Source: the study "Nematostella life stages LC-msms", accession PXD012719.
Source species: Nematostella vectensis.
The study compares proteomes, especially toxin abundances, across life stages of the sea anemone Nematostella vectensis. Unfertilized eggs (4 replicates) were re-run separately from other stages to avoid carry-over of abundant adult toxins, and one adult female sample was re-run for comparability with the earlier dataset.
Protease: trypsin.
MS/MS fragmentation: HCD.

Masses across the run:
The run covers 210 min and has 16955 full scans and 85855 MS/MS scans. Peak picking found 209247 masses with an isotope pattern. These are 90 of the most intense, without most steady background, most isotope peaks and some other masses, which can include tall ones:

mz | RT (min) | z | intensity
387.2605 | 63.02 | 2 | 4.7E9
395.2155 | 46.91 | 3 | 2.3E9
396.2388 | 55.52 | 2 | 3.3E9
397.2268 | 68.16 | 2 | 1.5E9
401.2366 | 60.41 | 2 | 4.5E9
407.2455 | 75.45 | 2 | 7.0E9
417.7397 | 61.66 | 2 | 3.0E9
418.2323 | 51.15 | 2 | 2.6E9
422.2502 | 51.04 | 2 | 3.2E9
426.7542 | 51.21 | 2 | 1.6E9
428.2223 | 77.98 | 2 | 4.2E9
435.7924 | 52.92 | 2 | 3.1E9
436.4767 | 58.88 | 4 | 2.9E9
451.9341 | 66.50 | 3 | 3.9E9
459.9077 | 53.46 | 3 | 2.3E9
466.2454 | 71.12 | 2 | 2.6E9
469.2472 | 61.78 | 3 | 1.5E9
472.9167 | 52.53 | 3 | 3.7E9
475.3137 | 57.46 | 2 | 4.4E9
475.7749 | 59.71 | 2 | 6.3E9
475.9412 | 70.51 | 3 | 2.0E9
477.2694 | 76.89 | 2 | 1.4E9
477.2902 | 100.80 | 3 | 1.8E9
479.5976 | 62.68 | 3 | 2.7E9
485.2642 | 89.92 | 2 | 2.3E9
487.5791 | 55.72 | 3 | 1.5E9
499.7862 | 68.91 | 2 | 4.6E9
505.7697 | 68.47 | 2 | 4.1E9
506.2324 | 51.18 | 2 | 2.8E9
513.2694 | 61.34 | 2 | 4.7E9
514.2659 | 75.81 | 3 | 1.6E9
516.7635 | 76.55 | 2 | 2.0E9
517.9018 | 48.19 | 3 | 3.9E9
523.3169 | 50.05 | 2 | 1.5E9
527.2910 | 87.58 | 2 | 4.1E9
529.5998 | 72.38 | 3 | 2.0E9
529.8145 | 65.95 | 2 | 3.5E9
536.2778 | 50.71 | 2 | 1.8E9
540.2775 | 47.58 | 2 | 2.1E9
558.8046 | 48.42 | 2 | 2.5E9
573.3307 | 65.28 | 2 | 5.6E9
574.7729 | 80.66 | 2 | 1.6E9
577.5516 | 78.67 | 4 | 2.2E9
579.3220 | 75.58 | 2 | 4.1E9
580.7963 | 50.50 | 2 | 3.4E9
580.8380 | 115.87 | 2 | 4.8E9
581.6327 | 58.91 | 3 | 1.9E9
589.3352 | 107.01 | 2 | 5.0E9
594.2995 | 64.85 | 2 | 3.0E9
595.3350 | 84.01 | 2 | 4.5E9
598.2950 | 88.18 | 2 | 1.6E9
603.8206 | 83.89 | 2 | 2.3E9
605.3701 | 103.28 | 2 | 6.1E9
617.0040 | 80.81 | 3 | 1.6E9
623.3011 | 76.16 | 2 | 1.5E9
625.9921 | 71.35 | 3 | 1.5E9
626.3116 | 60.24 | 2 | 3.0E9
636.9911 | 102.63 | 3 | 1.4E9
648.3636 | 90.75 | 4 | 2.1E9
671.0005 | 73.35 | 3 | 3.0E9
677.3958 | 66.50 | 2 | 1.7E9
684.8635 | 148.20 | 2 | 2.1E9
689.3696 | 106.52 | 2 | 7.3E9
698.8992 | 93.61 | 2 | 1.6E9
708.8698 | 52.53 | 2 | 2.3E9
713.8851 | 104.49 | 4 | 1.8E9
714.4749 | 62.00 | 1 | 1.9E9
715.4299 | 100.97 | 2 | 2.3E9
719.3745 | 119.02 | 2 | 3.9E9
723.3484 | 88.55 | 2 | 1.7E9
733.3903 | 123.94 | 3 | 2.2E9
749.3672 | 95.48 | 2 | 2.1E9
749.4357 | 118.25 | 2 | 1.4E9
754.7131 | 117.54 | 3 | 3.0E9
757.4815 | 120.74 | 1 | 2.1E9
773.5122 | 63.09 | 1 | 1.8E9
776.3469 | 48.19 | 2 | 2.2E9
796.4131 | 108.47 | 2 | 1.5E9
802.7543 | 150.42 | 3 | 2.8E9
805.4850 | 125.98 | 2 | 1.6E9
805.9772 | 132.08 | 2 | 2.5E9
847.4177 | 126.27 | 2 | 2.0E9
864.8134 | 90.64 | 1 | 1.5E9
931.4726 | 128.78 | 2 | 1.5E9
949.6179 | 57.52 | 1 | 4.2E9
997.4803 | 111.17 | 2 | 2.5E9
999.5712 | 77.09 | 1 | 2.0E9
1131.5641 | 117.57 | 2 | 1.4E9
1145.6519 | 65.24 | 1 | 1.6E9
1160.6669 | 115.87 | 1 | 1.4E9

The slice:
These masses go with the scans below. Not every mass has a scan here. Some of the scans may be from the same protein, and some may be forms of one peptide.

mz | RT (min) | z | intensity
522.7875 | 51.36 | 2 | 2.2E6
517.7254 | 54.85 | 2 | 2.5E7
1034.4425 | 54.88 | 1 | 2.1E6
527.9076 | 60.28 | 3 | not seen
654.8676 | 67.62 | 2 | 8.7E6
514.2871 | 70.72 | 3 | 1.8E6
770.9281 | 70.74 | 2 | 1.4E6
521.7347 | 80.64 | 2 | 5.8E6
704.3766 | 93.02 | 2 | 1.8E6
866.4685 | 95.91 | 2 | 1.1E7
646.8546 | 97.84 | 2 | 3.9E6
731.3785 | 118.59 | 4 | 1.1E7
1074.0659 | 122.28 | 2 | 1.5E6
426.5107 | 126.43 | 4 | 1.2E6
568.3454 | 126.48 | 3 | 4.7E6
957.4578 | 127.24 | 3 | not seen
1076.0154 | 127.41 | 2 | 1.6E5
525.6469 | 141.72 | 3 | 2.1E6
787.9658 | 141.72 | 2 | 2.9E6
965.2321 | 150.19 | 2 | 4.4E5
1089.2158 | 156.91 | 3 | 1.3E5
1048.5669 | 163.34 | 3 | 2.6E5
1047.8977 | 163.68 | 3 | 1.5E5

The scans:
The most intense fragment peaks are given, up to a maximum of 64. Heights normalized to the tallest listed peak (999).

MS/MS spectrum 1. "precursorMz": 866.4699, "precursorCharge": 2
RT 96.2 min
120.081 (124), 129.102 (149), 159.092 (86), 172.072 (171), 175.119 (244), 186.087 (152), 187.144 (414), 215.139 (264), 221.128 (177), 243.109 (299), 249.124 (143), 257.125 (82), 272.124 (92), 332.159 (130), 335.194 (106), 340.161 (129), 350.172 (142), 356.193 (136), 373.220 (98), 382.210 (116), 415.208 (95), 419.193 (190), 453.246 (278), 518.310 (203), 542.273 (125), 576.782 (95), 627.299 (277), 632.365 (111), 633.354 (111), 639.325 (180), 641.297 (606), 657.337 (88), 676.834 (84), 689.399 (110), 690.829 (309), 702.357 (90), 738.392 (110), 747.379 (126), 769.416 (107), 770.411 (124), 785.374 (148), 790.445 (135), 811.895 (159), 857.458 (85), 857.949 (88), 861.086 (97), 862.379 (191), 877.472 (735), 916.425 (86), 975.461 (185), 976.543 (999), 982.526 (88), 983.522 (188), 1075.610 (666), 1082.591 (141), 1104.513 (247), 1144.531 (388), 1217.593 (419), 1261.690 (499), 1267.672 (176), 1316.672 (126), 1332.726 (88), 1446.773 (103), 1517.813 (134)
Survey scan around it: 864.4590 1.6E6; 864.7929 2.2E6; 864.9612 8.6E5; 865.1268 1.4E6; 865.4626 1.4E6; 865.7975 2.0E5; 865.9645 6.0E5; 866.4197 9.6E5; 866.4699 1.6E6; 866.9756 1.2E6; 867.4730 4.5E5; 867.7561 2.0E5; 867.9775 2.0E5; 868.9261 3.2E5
Peptide call: TIAGGAWVVSTTAAATVR, near certain, 99%
Peak identities: 159.092 -> immonium W, 175.119 -> y1, 186.087 -> int AGG, 187.144 -> a2, 215.139 -> b2, 257.125 -> int AGGA, 382.210 -> b5-18, 453.246 -> b6-18, 639.325 -> b7-18, 657.337 -> b7, 689.399 -> y7, 738.392 -> b8-18, 790.445 -> y8, 877.472 -> y9, 976.543 -> y10, 1075.610 -> y11, 1261.690 -> y12, 1332.726 -> y13, 1446.773 -> y15, 1517.813 -> y16

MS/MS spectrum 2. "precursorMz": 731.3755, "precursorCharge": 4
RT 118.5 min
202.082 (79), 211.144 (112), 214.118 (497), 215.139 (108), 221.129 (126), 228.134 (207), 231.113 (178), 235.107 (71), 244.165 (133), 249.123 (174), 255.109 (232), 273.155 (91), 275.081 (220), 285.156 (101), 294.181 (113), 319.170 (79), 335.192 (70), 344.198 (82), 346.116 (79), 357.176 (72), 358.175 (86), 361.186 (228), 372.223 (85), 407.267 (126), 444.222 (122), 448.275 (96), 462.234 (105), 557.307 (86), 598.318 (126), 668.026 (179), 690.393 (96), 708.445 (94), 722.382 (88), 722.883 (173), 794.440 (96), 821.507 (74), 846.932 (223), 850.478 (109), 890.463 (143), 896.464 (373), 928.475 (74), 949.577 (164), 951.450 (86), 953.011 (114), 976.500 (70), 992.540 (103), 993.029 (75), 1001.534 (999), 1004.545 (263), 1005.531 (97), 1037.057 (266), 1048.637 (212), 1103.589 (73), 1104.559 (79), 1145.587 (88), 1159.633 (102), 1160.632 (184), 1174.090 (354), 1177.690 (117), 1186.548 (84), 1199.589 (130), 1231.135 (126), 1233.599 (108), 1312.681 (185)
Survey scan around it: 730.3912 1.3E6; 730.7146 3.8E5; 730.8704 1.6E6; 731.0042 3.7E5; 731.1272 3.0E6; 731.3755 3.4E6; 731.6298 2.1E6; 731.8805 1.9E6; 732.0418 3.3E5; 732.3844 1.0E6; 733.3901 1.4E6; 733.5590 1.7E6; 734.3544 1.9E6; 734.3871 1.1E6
Peptide call: NVFTLGGC[Carbamidomethyl]APIVGSHVLSFDKEADLFK via the M+1 peak, near certain, 99%
Peak identities: 211.144 -> int PI, 214.118 -> b2, 215.139 -> int TL, 221.129 -> int FT-28, 228.134 -> int LGG, 231.113 -> int FT-18, 235.107 -> int SF, 249.123 -> int FT, 275.081 -> int GGC[Carbamidomethyl], 294.181 -> y2, 346.116 -> int GGC[Carbamidomethyl]A, 361.186 -> b3, 407.267 -> y3, 444.222 -> b4-18, 462.234 -> b4, 557.307 -> b5-18, 668.026 -> y18^3, 722.382 -> y6, 846.932 -> y15^2, 850.478 -> y7, 896.464 -> y16^2, 953.011 -> y17^2, 992.540 -> y18-18^2, 993.029 -> y18-17^2, 1001.534 -> y18^2, 1037.057 -> y19^2, 1145.587 -> y21^2, 1174.090 -> y22^2, 1199.589 -> y10, 1312.681 -> y11

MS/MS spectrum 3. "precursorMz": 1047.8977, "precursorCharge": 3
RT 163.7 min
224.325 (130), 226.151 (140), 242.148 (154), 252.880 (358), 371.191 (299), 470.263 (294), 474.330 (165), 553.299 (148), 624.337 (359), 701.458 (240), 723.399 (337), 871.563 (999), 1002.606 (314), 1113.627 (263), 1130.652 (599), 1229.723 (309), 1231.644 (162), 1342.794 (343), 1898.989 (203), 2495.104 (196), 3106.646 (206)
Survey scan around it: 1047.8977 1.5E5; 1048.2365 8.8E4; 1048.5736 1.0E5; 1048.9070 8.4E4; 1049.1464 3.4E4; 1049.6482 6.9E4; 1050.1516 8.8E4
Peptide call: AADLVATVGQNNPYSQAVLVQMGIVQTLLK, very likely, 90%
Peak identities: 371.191 -> b4, 470.263 -> b5, 474.330 -> y4, 624.337 -> b7-18, 701.458 -> y6, 723.399 -> b8-18, 871.563 -> y8, 1002.606 -> y9, 1113.627 -> y10-17, 1130.652 -> y10, 1229.723 -> y11

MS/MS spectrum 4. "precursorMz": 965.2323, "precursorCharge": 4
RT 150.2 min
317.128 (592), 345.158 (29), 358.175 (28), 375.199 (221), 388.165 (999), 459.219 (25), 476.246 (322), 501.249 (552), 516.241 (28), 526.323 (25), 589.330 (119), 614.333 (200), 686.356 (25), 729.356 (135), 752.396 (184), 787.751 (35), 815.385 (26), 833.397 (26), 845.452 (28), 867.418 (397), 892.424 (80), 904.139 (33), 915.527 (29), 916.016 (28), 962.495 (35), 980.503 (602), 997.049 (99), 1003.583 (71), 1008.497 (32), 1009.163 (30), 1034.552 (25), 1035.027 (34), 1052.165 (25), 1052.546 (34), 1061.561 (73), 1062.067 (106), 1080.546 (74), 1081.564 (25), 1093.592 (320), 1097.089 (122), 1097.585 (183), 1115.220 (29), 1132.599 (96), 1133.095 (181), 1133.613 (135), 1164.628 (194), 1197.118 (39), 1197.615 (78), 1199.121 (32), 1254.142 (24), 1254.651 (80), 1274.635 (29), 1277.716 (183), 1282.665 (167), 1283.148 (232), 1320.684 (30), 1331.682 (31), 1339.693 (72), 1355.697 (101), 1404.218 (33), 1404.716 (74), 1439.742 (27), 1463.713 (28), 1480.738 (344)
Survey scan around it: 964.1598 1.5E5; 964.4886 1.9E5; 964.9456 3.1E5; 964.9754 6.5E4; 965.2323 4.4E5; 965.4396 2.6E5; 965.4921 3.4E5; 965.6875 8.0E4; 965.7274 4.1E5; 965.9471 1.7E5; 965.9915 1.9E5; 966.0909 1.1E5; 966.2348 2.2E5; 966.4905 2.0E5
Peptide call: FGVETVAESMELGN[Deamidated]EAAEYVSEHFVKPIKLEFEK, toss-up, 45%; or FGVETVAESMELGNEAAEYVSEHFVKPIKLEFEK via the M+1 peak, toss-up, 40%
Deamidation and a 13C precursor both add about 1 Da.
Peak identities for the first candidate: 516.241 -> b5-18, 686.356 -> b7-18, 815.385 -> b8-18, 833.397 -> b8, 915.527 -> y15^2, 997.049 -> y16^2, 1003.583 -> y8, 1009.163 -> y26^3, 1052.165 -> y27^3, 1052.546 -> y17-18^2, 1061.561 -> y17^2, 1062.067 -> y17^2 13C, 1097.089 -> y18^2, 1097.585 -> y18^2 13C, 1132.599 -> y19^2, 1133.095 -> y19^2 13C, 1197.118 -> y20^2, 1197.615 -> y20^2 13C, 1254.651 -> y21^2, 1274.635 -> y22-17^2, 1283.148 -> y22^2, 1339.693 -> y23^2, 1404.218 -> y24^2, 1404.716 -> y24^2 13C

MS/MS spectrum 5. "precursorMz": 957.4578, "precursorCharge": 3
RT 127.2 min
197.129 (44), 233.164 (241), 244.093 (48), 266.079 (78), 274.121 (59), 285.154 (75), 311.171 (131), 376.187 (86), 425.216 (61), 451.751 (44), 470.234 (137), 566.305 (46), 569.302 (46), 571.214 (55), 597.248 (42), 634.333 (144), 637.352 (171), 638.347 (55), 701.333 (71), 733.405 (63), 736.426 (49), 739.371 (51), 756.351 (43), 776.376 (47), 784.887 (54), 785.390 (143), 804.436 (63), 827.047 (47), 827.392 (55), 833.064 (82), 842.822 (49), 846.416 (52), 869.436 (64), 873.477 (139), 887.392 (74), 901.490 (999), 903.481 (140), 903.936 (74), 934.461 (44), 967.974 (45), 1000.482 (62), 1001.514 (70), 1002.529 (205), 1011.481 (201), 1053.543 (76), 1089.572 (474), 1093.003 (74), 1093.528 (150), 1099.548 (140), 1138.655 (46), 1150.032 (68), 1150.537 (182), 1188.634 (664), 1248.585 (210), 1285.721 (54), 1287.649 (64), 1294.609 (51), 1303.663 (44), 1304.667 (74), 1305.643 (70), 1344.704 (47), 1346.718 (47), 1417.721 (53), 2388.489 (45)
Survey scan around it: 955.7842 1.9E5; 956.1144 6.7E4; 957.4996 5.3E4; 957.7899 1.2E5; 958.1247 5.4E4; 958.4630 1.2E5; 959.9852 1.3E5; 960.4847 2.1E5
Peptide call: FLDPVNYSENFQENATQHVAMFLR, very likely, 90%
Peak identities: 233.164 -> a2, 376.187 -> b3, 566.305 -> y4, 637.352 -> y5, 736.426 -> y6, 846.416 -> y14^2, 873.477 -> y7, 967.974 -> y16^2, 1011.481 -> y17^2, 1093.003 -> y18^2, 1150.032 -> y19^2, 1150.537 -> y19^2 13C, 1287.649 -> y11

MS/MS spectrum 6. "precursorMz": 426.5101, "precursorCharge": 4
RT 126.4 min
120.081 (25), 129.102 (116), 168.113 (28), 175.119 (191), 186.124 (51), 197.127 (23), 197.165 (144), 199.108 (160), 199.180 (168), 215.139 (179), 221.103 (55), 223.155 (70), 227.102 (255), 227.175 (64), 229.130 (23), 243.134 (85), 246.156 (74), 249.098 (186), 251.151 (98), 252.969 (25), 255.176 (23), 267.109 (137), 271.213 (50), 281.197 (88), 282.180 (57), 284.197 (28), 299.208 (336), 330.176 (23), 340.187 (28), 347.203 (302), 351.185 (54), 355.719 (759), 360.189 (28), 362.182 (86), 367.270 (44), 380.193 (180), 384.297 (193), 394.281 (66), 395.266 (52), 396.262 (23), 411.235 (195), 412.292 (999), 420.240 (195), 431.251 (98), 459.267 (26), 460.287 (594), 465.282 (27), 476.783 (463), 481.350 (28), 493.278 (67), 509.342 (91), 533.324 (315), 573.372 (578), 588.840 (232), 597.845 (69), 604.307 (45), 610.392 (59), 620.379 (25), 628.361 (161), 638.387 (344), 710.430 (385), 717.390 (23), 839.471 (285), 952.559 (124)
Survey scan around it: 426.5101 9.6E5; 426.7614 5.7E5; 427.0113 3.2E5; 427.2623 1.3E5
Peptide call: KGLLPEILEHLLTAR, near certain, 99%
Peak identities: 168.113 -> b2-18, 175.119 -> y1, 186.124 -> b2, 197.127 -> int LT-18, 199.108 -> int PE-28, 199.180 -> int LL-28, 215.139 -> int LT, 223.155 -> int HL-28, 227.102 -> int PE, 227.175 -> int LL, 229.130 -> y2-17, 243.134 -> int EI, 246.156 -> y2, 249.098 -> int EH-18, 251.151 -> int HL, 255.176 -> b5^2, 267.109 -> int EH, 271.213 -> a3, 281.197 -> b3-18, 282.180 -> b3-17, 284.197 -> int GLL, 299.208 -> b3, 330.176 -> y3-17, 340.187 -> int LPE, 347.203 -> y3, 355.719 -> y6^2, 362.182 -> int LEH-18, 380.193 -> int LEH, 384.297 -> a4, 394.281 -> b4-18, 395.266 -> b4-17, 411.235 -> y7-18^2, 412.292 -> b4, 420.240 -> y7^2, 431.251 -> y11^3, 460.287 -> y4, 465.282 -> int HLLT, 476.783 -> y8^2, 481.350 -> a5, 493.278 -> int ILEH, 509.342 -> b5, 533.324 -> y9^2, 573.372 -> y5, 588.840 -> y10-18^2, 597.845 -> y10^2, 610.392 -> a6, 620.379 -> b6-18, 638.387 -> b6, 710.430 -> y6, 839.471 -> y7, 952.559 -> y8

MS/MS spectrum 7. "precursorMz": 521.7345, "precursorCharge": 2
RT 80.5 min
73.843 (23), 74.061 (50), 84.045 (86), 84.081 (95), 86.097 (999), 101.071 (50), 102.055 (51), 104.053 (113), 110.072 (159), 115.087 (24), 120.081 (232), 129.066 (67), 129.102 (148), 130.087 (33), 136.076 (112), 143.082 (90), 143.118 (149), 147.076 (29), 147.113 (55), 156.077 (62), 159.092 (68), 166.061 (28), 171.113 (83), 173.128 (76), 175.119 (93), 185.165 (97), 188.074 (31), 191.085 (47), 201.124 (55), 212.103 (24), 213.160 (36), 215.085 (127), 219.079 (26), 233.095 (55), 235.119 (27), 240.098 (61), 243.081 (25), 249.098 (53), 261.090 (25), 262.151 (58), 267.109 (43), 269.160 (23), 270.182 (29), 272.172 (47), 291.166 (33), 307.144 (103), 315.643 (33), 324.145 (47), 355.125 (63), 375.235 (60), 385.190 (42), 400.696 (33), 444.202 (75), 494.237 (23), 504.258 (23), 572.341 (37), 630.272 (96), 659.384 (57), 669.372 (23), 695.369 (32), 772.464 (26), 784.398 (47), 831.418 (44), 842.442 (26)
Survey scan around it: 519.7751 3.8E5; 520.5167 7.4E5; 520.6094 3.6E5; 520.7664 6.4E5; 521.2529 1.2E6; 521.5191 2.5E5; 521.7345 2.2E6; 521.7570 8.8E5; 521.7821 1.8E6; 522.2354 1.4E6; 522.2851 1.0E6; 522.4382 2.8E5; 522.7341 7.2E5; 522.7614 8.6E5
Peptide call: C[Pyro-carbamidomethyl]VGIWHC[Carbamidomethyl]K, toss-up, 60%
Peak identities: 84.081 -> immonium K-17, 86.097 -> immonium L/I, 110.072 -> immonium H, 129.102 -> y1-18, 130.087 -> y1-17, 147.113 -> y1, 159.092 -> immonium W, 215.085 -> a2, 243.081 -> b2, 270.182 -> int VGI, 307.144 -> y2, 315.643 -> y4^2, 400.696 -> y6^2, 444.202 -> y3, 630.272 -> y4

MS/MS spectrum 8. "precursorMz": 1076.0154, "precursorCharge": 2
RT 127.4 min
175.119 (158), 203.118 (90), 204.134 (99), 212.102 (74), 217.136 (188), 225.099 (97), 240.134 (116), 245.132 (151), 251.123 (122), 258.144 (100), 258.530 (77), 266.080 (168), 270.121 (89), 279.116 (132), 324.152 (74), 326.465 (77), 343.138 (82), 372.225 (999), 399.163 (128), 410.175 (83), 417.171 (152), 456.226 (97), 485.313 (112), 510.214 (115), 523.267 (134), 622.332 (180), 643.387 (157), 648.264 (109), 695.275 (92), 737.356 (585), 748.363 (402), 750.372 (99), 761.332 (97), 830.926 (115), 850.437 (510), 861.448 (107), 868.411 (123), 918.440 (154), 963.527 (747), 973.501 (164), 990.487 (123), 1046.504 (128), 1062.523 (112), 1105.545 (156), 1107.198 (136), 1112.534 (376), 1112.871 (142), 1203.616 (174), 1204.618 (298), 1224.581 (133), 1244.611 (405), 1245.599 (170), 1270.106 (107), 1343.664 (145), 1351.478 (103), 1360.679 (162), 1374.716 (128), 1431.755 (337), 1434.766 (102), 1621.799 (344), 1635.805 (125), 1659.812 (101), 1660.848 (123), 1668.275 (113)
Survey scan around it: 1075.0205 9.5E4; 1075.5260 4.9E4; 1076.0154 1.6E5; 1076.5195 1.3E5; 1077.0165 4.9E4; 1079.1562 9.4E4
Peptide call: FMVDSDIVGC[Carbamidomethyl]NWIELPAGK, very likely, 90%
Peak identities: 204.134 -> y2, 251.123 -> a2, 258.144 -> y3-17, 279.116 -> b2, 372.225 -> y4, 485.313 -> y5, 695.275 -> b6, 1244.611 -> y11, 1343.664 -> y12

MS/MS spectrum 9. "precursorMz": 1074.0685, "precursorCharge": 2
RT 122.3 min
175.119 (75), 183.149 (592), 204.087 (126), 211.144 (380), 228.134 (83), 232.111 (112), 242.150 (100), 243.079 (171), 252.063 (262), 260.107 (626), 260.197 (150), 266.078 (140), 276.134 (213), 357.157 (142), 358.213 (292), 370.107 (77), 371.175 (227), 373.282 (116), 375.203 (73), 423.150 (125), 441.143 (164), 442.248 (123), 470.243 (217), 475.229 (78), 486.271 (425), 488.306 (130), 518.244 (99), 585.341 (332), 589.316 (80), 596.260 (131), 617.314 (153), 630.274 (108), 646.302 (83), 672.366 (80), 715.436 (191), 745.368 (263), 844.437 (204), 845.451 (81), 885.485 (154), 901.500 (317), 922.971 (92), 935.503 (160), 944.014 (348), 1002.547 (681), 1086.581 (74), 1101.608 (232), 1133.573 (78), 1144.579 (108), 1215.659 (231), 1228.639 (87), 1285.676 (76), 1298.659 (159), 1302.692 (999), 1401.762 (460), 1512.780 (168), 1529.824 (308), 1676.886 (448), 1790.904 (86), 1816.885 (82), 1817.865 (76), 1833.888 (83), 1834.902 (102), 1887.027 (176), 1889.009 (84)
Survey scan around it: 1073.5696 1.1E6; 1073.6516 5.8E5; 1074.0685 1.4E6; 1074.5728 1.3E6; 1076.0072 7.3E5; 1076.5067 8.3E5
Peptide call: VC[Carbamidomethyl]PIFQVSNVTGENLDLLK via the M+1 peak, near certain, 99%
Peak identities: 183.149 -> int PI-28, 211.144 -> int PI, 228.134 -> int QV, 232.111 -> a2, 260.107 -> b2, 260.197 -> y2, 276.134 -> int FQ, 357.157 -> b3, 358.213 -> int PIF, 371.175 -> int C[Carbamidomethyl]PI, 373.282 -> y3, 375.203 -> int FQV, 442.248 -> a4, 470.243 -> b4, 486.271 -> int PIFQ, 488.306 -> y4, 518.244 -> int C[Carbamidomethyl]PIF, 585.341 -> int PIFQV, 589.316 -> a5, 617.314 -> b5, 715.436 -> y6, 745.368 -> b6, 844.437 -> b7, 901.500 -> y8, 935.503 -> y17-17^2, 944.014 -> y17^2, 1002.547 -> y9, 1101.608 -> y10, 1144.579 -> b10, 1215.659 -> y11, 1302.692 -> y12, 1401.762 -> y13, 1512.780 -> y14-17, 1529.824 -> y14, 1676.886 -> y15, 1887.027 -> y17

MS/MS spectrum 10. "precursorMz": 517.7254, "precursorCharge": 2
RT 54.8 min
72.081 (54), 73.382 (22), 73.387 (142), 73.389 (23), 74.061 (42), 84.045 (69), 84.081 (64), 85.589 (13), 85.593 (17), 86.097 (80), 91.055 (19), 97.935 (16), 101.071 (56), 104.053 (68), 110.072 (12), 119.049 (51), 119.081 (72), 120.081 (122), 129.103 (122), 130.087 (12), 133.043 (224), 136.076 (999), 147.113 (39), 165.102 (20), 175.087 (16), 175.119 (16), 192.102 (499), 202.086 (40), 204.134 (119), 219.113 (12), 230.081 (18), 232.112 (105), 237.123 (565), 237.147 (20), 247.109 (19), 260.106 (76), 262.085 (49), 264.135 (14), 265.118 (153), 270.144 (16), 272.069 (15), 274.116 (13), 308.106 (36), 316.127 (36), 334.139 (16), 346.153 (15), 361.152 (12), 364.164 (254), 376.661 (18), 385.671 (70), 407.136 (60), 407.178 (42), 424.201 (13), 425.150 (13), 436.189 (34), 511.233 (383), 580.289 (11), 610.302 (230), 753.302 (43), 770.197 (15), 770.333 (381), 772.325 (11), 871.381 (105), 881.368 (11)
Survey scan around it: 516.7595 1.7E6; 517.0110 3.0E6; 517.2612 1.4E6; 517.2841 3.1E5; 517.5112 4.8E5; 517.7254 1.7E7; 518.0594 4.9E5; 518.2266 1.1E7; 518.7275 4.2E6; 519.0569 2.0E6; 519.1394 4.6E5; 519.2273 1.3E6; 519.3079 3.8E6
Peptide call: YTC[Carbamidomethyl]VFC[Carbamidomethyl]GK, near certain, 99%
Peak identities: 72.081 -> immonium V, 74.061 -> immonium T, 84.081 -> immonium K-17, 120.081 -> immonium F, 129.103 -> y1-18, 130.087 -> y1-17, 133.043 -> immonium C(cam), 136.076 -> immonium Y, 147.113 -> y1, 204.134 -> y2, 232.112 -> int C[Carbamidomethyl]V-28, 237.123 -> a2, 247.109 -> b2-18, 260.106 -> int C[Carbamidomethyl]V, 262.085 -> int TC[Carbamidomethyl], 265.118 -> b2, 308.106 -> int FC[Carbamidomethyl], 346.153 -> y3-18, 361.152 -> int TC[Carbamidomethyl]V, 364.164 -> y3, 385.671 -> y6^2, 407.136 -> b3-18, 425.150 -> b3, 436.189 -> y7^2, 511.233 -> y4, 610.302 -> y5, 753.302 -> y6-17, 770.333 -> y6, 871.381 -> y7

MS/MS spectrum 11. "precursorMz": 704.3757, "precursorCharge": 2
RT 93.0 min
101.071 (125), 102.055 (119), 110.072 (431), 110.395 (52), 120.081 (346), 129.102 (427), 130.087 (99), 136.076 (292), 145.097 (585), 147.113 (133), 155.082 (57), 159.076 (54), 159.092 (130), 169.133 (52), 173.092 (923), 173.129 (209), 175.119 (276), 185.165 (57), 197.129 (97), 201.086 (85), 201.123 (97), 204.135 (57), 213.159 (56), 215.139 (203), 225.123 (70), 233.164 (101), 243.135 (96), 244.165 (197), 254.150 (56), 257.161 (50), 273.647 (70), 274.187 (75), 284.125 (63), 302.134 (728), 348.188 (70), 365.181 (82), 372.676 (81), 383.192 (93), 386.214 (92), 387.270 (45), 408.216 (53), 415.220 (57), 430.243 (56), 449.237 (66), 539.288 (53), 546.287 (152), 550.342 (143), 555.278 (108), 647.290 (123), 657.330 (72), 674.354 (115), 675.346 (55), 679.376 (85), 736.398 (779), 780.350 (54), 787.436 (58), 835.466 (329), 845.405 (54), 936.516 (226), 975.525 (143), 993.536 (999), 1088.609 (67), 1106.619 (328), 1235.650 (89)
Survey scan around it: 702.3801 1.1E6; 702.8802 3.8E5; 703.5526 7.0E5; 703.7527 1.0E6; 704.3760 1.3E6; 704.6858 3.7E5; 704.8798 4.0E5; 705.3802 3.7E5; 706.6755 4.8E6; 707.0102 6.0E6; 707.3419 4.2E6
Peptide call: TAELGTVGEYLVR, near certain, 99%
Peak identities: 102.055 -> immonium E, 136.076 -> immonium Y, 145.097 -> a2, 155.082 -> b2-18, 159.076 -> int GT, 173.092 -> b2, 173.129 -> int TV-28, 175.119 -> y1, 185.165 -> int LV-28, 201.086 -> int AE, 201.123 -> int TV, 213.159 -> int LV, 215.139 -> int EL-28, 225.123 -> int EL-18, 243.135 -> int EL, 257.161 -> y2-17, 274.187 -> y2, 284.125 -> b3-18, 302.134 -> b3, 387.270 -> y3, 415.220 -> b4, 555.278 -> b6-18, 679.376 -> y5, 736.398 -> y6, 835.466 -> y7, 936.516 -> y8, 975.525 -> y9-18, 993.536 -> y9, 1088.609 -> y10-18, 1106.619 -> y10

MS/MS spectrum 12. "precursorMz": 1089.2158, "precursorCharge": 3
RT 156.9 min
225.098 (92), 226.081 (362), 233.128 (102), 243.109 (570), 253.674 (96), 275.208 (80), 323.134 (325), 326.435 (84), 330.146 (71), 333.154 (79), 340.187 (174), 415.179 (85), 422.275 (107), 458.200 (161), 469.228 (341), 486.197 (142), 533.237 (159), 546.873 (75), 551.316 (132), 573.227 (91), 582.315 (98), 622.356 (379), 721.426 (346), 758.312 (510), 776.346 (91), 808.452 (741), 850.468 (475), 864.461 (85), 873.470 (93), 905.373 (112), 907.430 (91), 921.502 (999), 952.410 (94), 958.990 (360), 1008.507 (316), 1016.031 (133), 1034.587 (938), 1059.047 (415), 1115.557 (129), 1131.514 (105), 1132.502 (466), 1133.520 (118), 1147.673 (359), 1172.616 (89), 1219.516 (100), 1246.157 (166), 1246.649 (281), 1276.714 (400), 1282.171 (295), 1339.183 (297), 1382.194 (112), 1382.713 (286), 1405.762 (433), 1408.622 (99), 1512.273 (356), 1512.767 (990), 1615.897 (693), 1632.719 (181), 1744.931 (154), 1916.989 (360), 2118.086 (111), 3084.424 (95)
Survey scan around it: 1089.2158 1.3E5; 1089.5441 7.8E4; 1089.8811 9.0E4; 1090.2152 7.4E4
Peptide call: QNPYSNAFNLSLGDEPLEEIIAEVAEFKK, near certain, 99%
Peak identities: 225.098 -> b2-18, 226.081 -> b2-17, 243.109 -> b2, 275.208 -> y2, 323.134 -> b3-17, 333.154 -> int NAF, 340.187 -> int EPL, 422.275 -> y3, 469.228 -> int EPLE, 486.197 -> b4-17, 533.237 -> int PYSNA, 551.316 -> y4, 573.227 -> b5-17, 582.315 -> int PLEEI, 622.356 -> y5, 721.426 -> y6, 758.312 -> b7-17, 808.452 -> y14^2, 850.468 -> y7, 864.461 -> y15-17^2, 905.373 -> b8-17, 921.502 -> y8, 958.990 -> y17^2, 1008.507 -> y27^3, 1034.587 -> y9, 1059.047 -> y19^2, 1131.514 -> b10-18, 1132.502 -> b10-17, 1147.673 -> y10, 1172.616 -> y21^2, 1246.157 -> y22^2, 1246.649 -> y22^2 13C, 1276.714 -> y11, 1382.194 -> y25^2, 1405.762 -> y12, 1512.273 -> y27^2, 1512.767 -> y27^2 13C, 1615.897 -> y14, 1632.719 -> b15-18, 1744.931 -> y15, 1916.989 -> y17

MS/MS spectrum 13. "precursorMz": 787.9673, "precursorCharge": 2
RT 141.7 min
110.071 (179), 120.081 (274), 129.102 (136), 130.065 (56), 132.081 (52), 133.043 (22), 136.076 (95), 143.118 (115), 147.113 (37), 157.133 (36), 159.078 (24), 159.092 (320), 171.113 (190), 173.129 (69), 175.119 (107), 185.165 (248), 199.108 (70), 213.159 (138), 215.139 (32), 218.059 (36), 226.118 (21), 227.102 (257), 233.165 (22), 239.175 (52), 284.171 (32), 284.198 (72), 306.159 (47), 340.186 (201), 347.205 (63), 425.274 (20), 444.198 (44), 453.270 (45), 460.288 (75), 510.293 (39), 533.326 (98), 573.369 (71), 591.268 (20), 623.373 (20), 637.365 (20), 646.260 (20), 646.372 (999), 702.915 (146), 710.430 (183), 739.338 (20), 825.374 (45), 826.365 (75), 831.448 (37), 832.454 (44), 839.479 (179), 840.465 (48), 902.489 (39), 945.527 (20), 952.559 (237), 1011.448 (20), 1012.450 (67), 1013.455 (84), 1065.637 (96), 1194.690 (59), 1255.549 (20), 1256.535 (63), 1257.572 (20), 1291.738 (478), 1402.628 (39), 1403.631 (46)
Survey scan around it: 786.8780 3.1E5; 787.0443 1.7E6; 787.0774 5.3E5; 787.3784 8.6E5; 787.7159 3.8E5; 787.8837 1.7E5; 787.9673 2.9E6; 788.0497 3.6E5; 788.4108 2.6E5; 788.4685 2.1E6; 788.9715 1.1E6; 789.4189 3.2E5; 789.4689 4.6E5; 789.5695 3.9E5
Relative to scan 6, this peptide measures about 128.09 Da lighter. Recurring here: that scan's y1, y3, y4, y5, y6, y7, y8 and y9^2. Moved by the same mass: that scan's b3 to 171.113 (b2 here), b4 to 284.198 (b3 here), b6 to 510.293 (b5 here).
Peptide call: GLLPEILEHLLTAR, near certain, 99%
Peak identities: 110.071 -> immonium H, 143.118 -> a2, 171.113 -> b2, 175.119 -> y1, 199.108 -> int PE-28, 215.139 -> int LT, 227.102 -> int PE, 284.198 -> b3, 340.186 -> int LPE, 347.205 -> y3, 453.270 -> int LLPE, 460.288 -> y4, 510.293 -> b5, 533.326 -> y9^2, 573.369 -> y5, 623.373 -> b6, 637.365 -> y11-18^2, 646.372 -> y11^2, 702.915 -> y12^2, 710.430 -> y6, 839.479 -> y7, 952.559 -> y8, 1065.637 -> y9, 1194.690 -> y10, 1291.738 -> y11

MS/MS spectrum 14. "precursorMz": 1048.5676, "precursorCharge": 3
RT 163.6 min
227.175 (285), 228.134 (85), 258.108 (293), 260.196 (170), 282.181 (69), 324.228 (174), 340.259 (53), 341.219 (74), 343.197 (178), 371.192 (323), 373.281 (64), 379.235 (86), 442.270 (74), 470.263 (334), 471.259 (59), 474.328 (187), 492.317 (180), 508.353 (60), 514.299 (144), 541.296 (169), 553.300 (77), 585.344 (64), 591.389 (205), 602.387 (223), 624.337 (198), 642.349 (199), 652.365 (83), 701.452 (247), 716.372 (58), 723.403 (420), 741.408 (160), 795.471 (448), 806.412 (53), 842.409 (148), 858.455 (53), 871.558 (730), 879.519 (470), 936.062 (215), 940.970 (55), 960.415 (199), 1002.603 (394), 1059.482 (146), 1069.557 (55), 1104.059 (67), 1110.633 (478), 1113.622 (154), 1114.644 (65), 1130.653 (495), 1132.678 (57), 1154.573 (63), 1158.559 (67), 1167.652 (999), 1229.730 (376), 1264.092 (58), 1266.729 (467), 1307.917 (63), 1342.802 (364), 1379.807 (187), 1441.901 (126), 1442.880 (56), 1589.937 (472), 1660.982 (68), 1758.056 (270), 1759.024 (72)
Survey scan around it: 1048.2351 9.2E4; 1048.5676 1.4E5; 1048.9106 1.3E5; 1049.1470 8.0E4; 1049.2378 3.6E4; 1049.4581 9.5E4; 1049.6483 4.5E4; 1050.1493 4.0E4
Peptide call: AADLVATVGQNNPYSQAVLVQMGIVQTLLK via the M+2 peak, toss-up, 50%; or AADLVATVGQNNPYSQ[Deamidated]AVLVQMGIVQTLLK via the M+1 peak, long shot, 25%; or AADLVATVGQN[Deamidated]NPYSQAVLVQMGIVQTLLK via the M+1 peak, long shot, 15%; or AADLVATVGQNN[Deamidated]PYSQAVLVQMGIVQTLLK via the M+1 peak, long shot, 10%
Deamidation and a 13C precursor both add about 1 Da.
Peak identities for the first candidate: 227.175 -> int LL, 228.134 -> int VQ, 258.108 -> b3, 260.196 -> y2, 341.219 -> int LVQ, 343.197 -> a4, 371.192 -> b4, 373.281 -> y3, 470.263 -> b5, 474.328 -> y4, 541.296 -> b6, 602.387 -> y5, 624.337 -> b7-18, 642.349 -> b7, 701.452 -> y6, 723.403 -> b8-18, 741.408 -> b8, 871.558 -> y8, 1002.603 -> y9, 1113.622 -> y10-17, 1130.653 -> y10, 1154.573 -> b12, 1229.730 -> y11, 1342.802 -> y12, 1441.901 -> y13

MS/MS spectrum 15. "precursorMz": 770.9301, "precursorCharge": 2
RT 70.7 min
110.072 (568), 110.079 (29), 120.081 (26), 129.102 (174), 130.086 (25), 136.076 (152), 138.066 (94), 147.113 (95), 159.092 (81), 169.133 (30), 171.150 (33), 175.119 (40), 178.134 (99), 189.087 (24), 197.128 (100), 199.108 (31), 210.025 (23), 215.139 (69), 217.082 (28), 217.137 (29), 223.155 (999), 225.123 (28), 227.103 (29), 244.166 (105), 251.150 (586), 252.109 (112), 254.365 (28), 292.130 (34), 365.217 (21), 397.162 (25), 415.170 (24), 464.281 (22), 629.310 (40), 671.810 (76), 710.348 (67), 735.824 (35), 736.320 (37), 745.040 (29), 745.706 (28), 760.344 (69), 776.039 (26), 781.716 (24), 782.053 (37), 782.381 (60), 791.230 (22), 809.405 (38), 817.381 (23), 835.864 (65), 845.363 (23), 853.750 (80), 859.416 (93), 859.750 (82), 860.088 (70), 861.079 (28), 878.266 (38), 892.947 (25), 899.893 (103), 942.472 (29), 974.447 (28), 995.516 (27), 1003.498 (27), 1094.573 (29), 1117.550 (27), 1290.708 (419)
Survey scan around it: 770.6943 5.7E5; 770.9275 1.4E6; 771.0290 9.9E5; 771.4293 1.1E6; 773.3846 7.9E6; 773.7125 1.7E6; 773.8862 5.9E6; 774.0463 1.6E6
Peptide call: HIPVVSVVGYTNAGK, very likely, 90%
Peak identities: 110.072 -> immonium H, 129.102 -> y1-18, 130.086 -> y1-17, 136.076 -> immonium Y, 147.113 -> y1, 169.133 -> int PV-28, 197.128 -> int PV, 223.155 -> a2, 251.150 -> b2, 710.348 -> y7, 995.516 -> y10, 1094.573 -> y11, 1290.708 -> y13

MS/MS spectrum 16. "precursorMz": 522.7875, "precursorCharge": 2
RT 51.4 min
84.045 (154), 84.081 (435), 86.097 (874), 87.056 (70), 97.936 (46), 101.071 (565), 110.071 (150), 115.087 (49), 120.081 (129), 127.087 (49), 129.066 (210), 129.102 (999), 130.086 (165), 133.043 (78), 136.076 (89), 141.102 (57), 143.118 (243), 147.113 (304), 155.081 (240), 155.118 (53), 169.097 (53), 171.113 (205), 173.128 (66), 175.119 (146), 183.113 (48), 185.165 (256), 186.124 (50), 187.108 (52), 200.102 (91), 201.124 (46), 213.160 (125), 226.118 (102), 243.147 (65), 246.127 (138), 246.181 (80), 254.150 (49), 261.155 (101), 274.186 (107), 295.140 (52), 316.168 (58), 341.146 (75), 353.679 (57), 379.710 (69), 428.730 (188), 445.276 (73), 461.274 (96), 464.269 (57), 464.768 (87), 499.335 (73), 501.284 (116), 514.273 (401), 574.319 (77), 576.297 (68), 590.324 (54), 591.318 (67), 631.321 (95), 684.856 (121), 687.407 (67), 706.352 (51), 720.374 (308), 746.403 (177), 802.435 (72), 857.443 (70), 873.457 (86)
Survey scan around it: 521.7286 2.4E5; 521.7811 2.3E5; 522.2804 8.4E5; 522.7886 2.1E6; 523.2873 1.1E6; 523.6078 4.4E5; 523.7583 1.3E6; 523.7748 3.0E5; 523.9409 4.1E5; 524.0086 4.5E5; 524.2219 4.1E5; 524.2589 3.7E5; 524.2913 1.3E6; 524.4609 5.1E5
Peptide call: VAQGIDSLNK, near certain, 99%
Peak identities: 84.045 -> immonium Q-17, 84.081 -> immonium K-17, 86.097 -> immonium L/I, 87.056 -> immonium N, 101.071 -> immonium Q, 129.102 -> y1-18, 130.086 -> y1-17, 143.118 -> a2, 147.113 -> y1, 171.113 -> b2, 243.147 -> y2-18, 261.155 -> y2, 428.730 -> y8-18^2, 461.274 -> y4, 514.273 -> parent-17^2, 576.297 -> y5, 746.403 -> y7, 857.443 -> y8-17

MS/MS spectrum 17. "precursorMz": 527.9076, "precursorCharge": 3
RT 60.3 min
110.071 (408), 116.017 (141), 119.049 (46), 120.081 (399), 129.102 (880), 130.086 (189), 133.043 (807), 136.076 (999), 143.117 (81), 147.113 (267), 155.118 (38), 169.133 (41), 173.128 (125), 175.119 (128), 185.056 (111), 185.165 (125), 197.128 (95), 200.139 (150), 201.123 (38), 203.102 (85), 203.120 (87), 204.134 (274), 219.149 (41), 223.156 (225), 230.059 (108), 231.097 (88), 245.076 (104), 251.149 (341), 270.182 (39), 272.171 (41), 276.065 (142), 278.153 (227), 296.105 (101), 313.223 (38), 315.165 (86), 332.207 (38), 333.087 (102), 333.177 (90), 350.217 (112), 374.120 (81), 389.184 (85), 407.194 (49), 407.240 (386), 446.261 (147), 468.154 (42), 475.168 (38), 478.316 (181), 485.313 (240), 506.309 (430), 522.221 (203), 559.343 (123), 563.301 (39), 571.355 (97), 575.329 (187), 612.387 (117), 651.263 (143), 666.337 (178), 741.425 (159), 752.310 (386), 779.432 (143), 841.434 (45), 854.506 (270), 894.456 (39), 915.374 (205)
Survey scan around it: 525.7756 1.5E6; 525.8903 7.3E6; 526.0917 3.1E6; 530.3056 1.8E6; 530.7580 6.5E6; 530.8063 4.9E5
Peptide call: HLVGVC[Carbamidomethyl]YTEDEMK via the M+1 peak, near certain, 99%
Peak identities: 110.071 -> immonium H, 129.102 -> y1-18, 130.086 -> y1-17, 133.043 -> immonium C(cam), 136.076 -> immonium Y, 147.113 -> y1, 203.102 -> int TE-28, 223.156 -> a2, 231.097 -> int TE, 245.076 -> int ED, 251.149 -> b2, 270.182 -> int LVG, 278.153 -> y2, 332.207 -> b3-18, 350.217 -> b3, 374.120 -> int EDE, 389.184 -> y3-18, 407.194 -> y3, 407.240 -> b4, 475.168 -> int TEDE, 478.316 -> a5, 506.309 -> b5, 522.221 -> y4, 651.263 -> y5, 666.337 -> b6, 752.310 -> y6, 915.374 -> y7

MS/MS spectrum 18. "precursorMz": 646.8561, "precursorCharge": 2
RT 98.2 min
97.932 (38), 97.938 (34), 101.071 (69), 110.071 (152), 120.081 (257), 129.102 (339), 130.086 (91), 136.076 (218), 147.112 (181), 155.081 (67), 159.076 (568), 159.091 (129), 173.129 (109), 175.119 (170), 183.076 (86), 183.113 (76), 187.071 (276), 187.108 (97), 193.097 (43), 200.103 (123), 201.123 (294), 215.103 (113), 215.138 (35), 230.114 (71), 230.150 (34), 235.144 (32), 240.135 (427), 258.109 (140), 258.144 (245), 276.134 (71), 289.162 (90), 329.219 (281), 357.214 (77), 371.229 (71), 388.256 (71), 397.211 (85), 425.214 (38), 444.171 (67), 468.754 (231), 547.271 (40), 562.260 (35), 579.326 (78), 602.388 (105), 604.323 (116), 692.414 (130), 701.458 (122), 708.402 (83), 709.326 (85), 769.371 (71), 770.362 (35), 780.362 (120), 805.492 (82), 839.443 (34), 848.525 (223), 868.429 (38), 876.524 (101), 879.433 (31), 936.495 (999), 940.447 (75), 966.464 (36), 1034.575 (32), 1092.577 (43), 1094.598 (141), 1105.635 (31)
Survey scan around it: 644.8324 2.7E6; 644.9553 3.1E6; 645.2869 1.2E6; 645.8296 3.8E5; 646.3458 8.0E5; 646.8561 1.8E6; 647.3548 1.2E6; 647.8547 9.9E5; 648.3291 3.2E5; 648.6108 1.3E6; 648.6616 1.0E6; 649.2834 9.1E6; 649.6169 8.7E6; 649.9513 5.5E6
Peptide call: VTGVPMGYLLSR, near certain, 99%
Peak identities: 136.076 -> immonium Y, 173.129 -> a2, 175.119 -> y1, 183.113 -> b2-18, 201.123 -> b2, 230.150 -> a3, 240.135 -> b3-18, 258.144 -> b3, 329.219 -> a4, 357.214 -> b4, 468.754 -> y8^2, 708.402 -> y6, 839.443 -> y7, 936.495 -> y8, 1092.577 -> y10

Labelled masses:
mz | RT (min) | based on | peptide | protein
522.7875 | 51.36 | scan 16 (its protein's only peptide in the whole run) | VAQGIDSLNK | Vesicle transport v-SNARE N-terminal domain-containing protein (A7S502) (rests on one peptide)
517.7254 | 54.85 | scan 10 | YTC[Carbamidomethyl]VFC[Carbamidomethyl]GK | 60S ribosomal protein L37a (A7RI41)
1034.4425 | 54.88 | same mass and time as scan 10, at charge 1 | YTC[Carbamidomethyl]VFC[Carbamidomethyl]GK | 60S ribosomal protein L37a (A7RI41)
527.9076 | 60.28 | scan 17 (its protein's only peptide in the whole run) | HLVGVC[Carbamidomethyl]YTEDEMK via the M+1 peak | Cytochrome c domain-containing protein (A7T224) (rests on one peptide)
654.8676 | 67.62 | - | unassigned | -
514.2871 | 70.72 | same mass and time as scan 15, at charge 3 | HIPVVSVVGYTNAGK | Hflx-type G domain-containing protein (A7RKY6)
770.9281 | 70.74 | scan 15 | HIPVVSVVGYTNAGK | Hflx-type G domain-containing protein (A7RKY6)
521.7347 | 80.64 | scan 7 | C[Pyro-carbamidomethyl]VGIWHC[Carbamidomethyl]K (uncertain) | 60S ribosomal protein L37a (A7RI41), if the peptide is right
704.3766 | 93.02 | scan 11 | TAELGTVGEYLVR | GTP-binding protein 1 (A7SDY7)
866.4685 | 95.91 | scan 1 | TIAGGAWVVSTTAAATVR | 60S ribosomal protein L37a (A7RI41)
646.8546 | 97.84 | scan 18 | VTGVPMGYLLSR | DNA polymerase (A7RH52)
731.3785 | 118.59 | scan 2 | NVFTLGGC[Carbamidomethyl]APIVGSHVLSFDKEADLFK via the M+1 peak | DNA polymerase (A7RH52)
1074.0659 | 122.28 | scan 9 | VC[Carbamidomethyl]PIFQVSNVTGENLDLLK via the M+1 peak | GTP-binding protein 1 (A7SDY7)
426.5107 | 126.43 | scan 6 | KGLLPEILEHLLTAR | DNA polymerase (A7RH52)
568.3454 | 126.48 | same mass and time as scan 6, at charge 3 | KGLLPEILEHLLTAR | DNA polymerase (A7RH52)
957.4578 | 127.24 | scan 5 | FLDPVNYSENFQENATQHVAMFLR | PX domain-containing protein kinase-like protein (A7RJF7)
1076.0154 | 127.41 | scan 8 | FMVDSDIVGC[Carbamidomethyl]NWIELPAGK | DNA polymerase (A7RH52)
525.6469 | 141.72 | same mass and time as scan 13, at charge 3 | GLLPEILEHLLTAR | DNA polymerase (A7RH52)
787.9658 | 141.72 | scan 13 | GLLPEILEHLLTAR | DNA polymerase (A7RH52)
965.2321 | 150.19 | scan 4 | FGVETVAESMELGN[Deamidated]EAAEYVSEHFVKPIKLEFEK (uncertain) | DNA polymerase (A7RH52)
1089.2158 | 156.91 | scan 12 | QNPYSNAFNLSLGDEPLEEIIAEVAEFKK | v1g177083
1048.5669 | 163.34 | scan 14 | AADLVATVGQNNPYSQAVLVQMGIVQTLLK via the M+2 peak (uncertain) | Hsp70-binding protein 1 (A7SHD1)
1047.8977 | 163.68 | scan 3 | AADLVATVGQNNPYSQAVLVQMGIVQTLLK | Hsp70-binding protein 1 (A7SHD1)

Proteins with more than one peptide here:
- Scans 1 and 10: 2 peptides of 60S ribosomal protein L37a (NEMVEDRAFT_v1g226223, A7RI41). These scans cover residues 37-44 and 63-80 of its 92 residues. Scan 7 may belong here too.
- Scans 2, 4, 6, 8, 13 and 18: 6 peptides of DNA polymerase (NEMVEDRAFT_v1g233970, A7RH52). These scans cover residues 233-251, 343-369, 528-539, 641-655 and 751-784 of its 1092 residues.
- Scans 9 and 11: 2 peptides of GTP-binding protein 1 (NEMVEDRAFT_v1g188687, A7SDY7). These scans cover residues 129-141 and 350-368 of its 604 residues.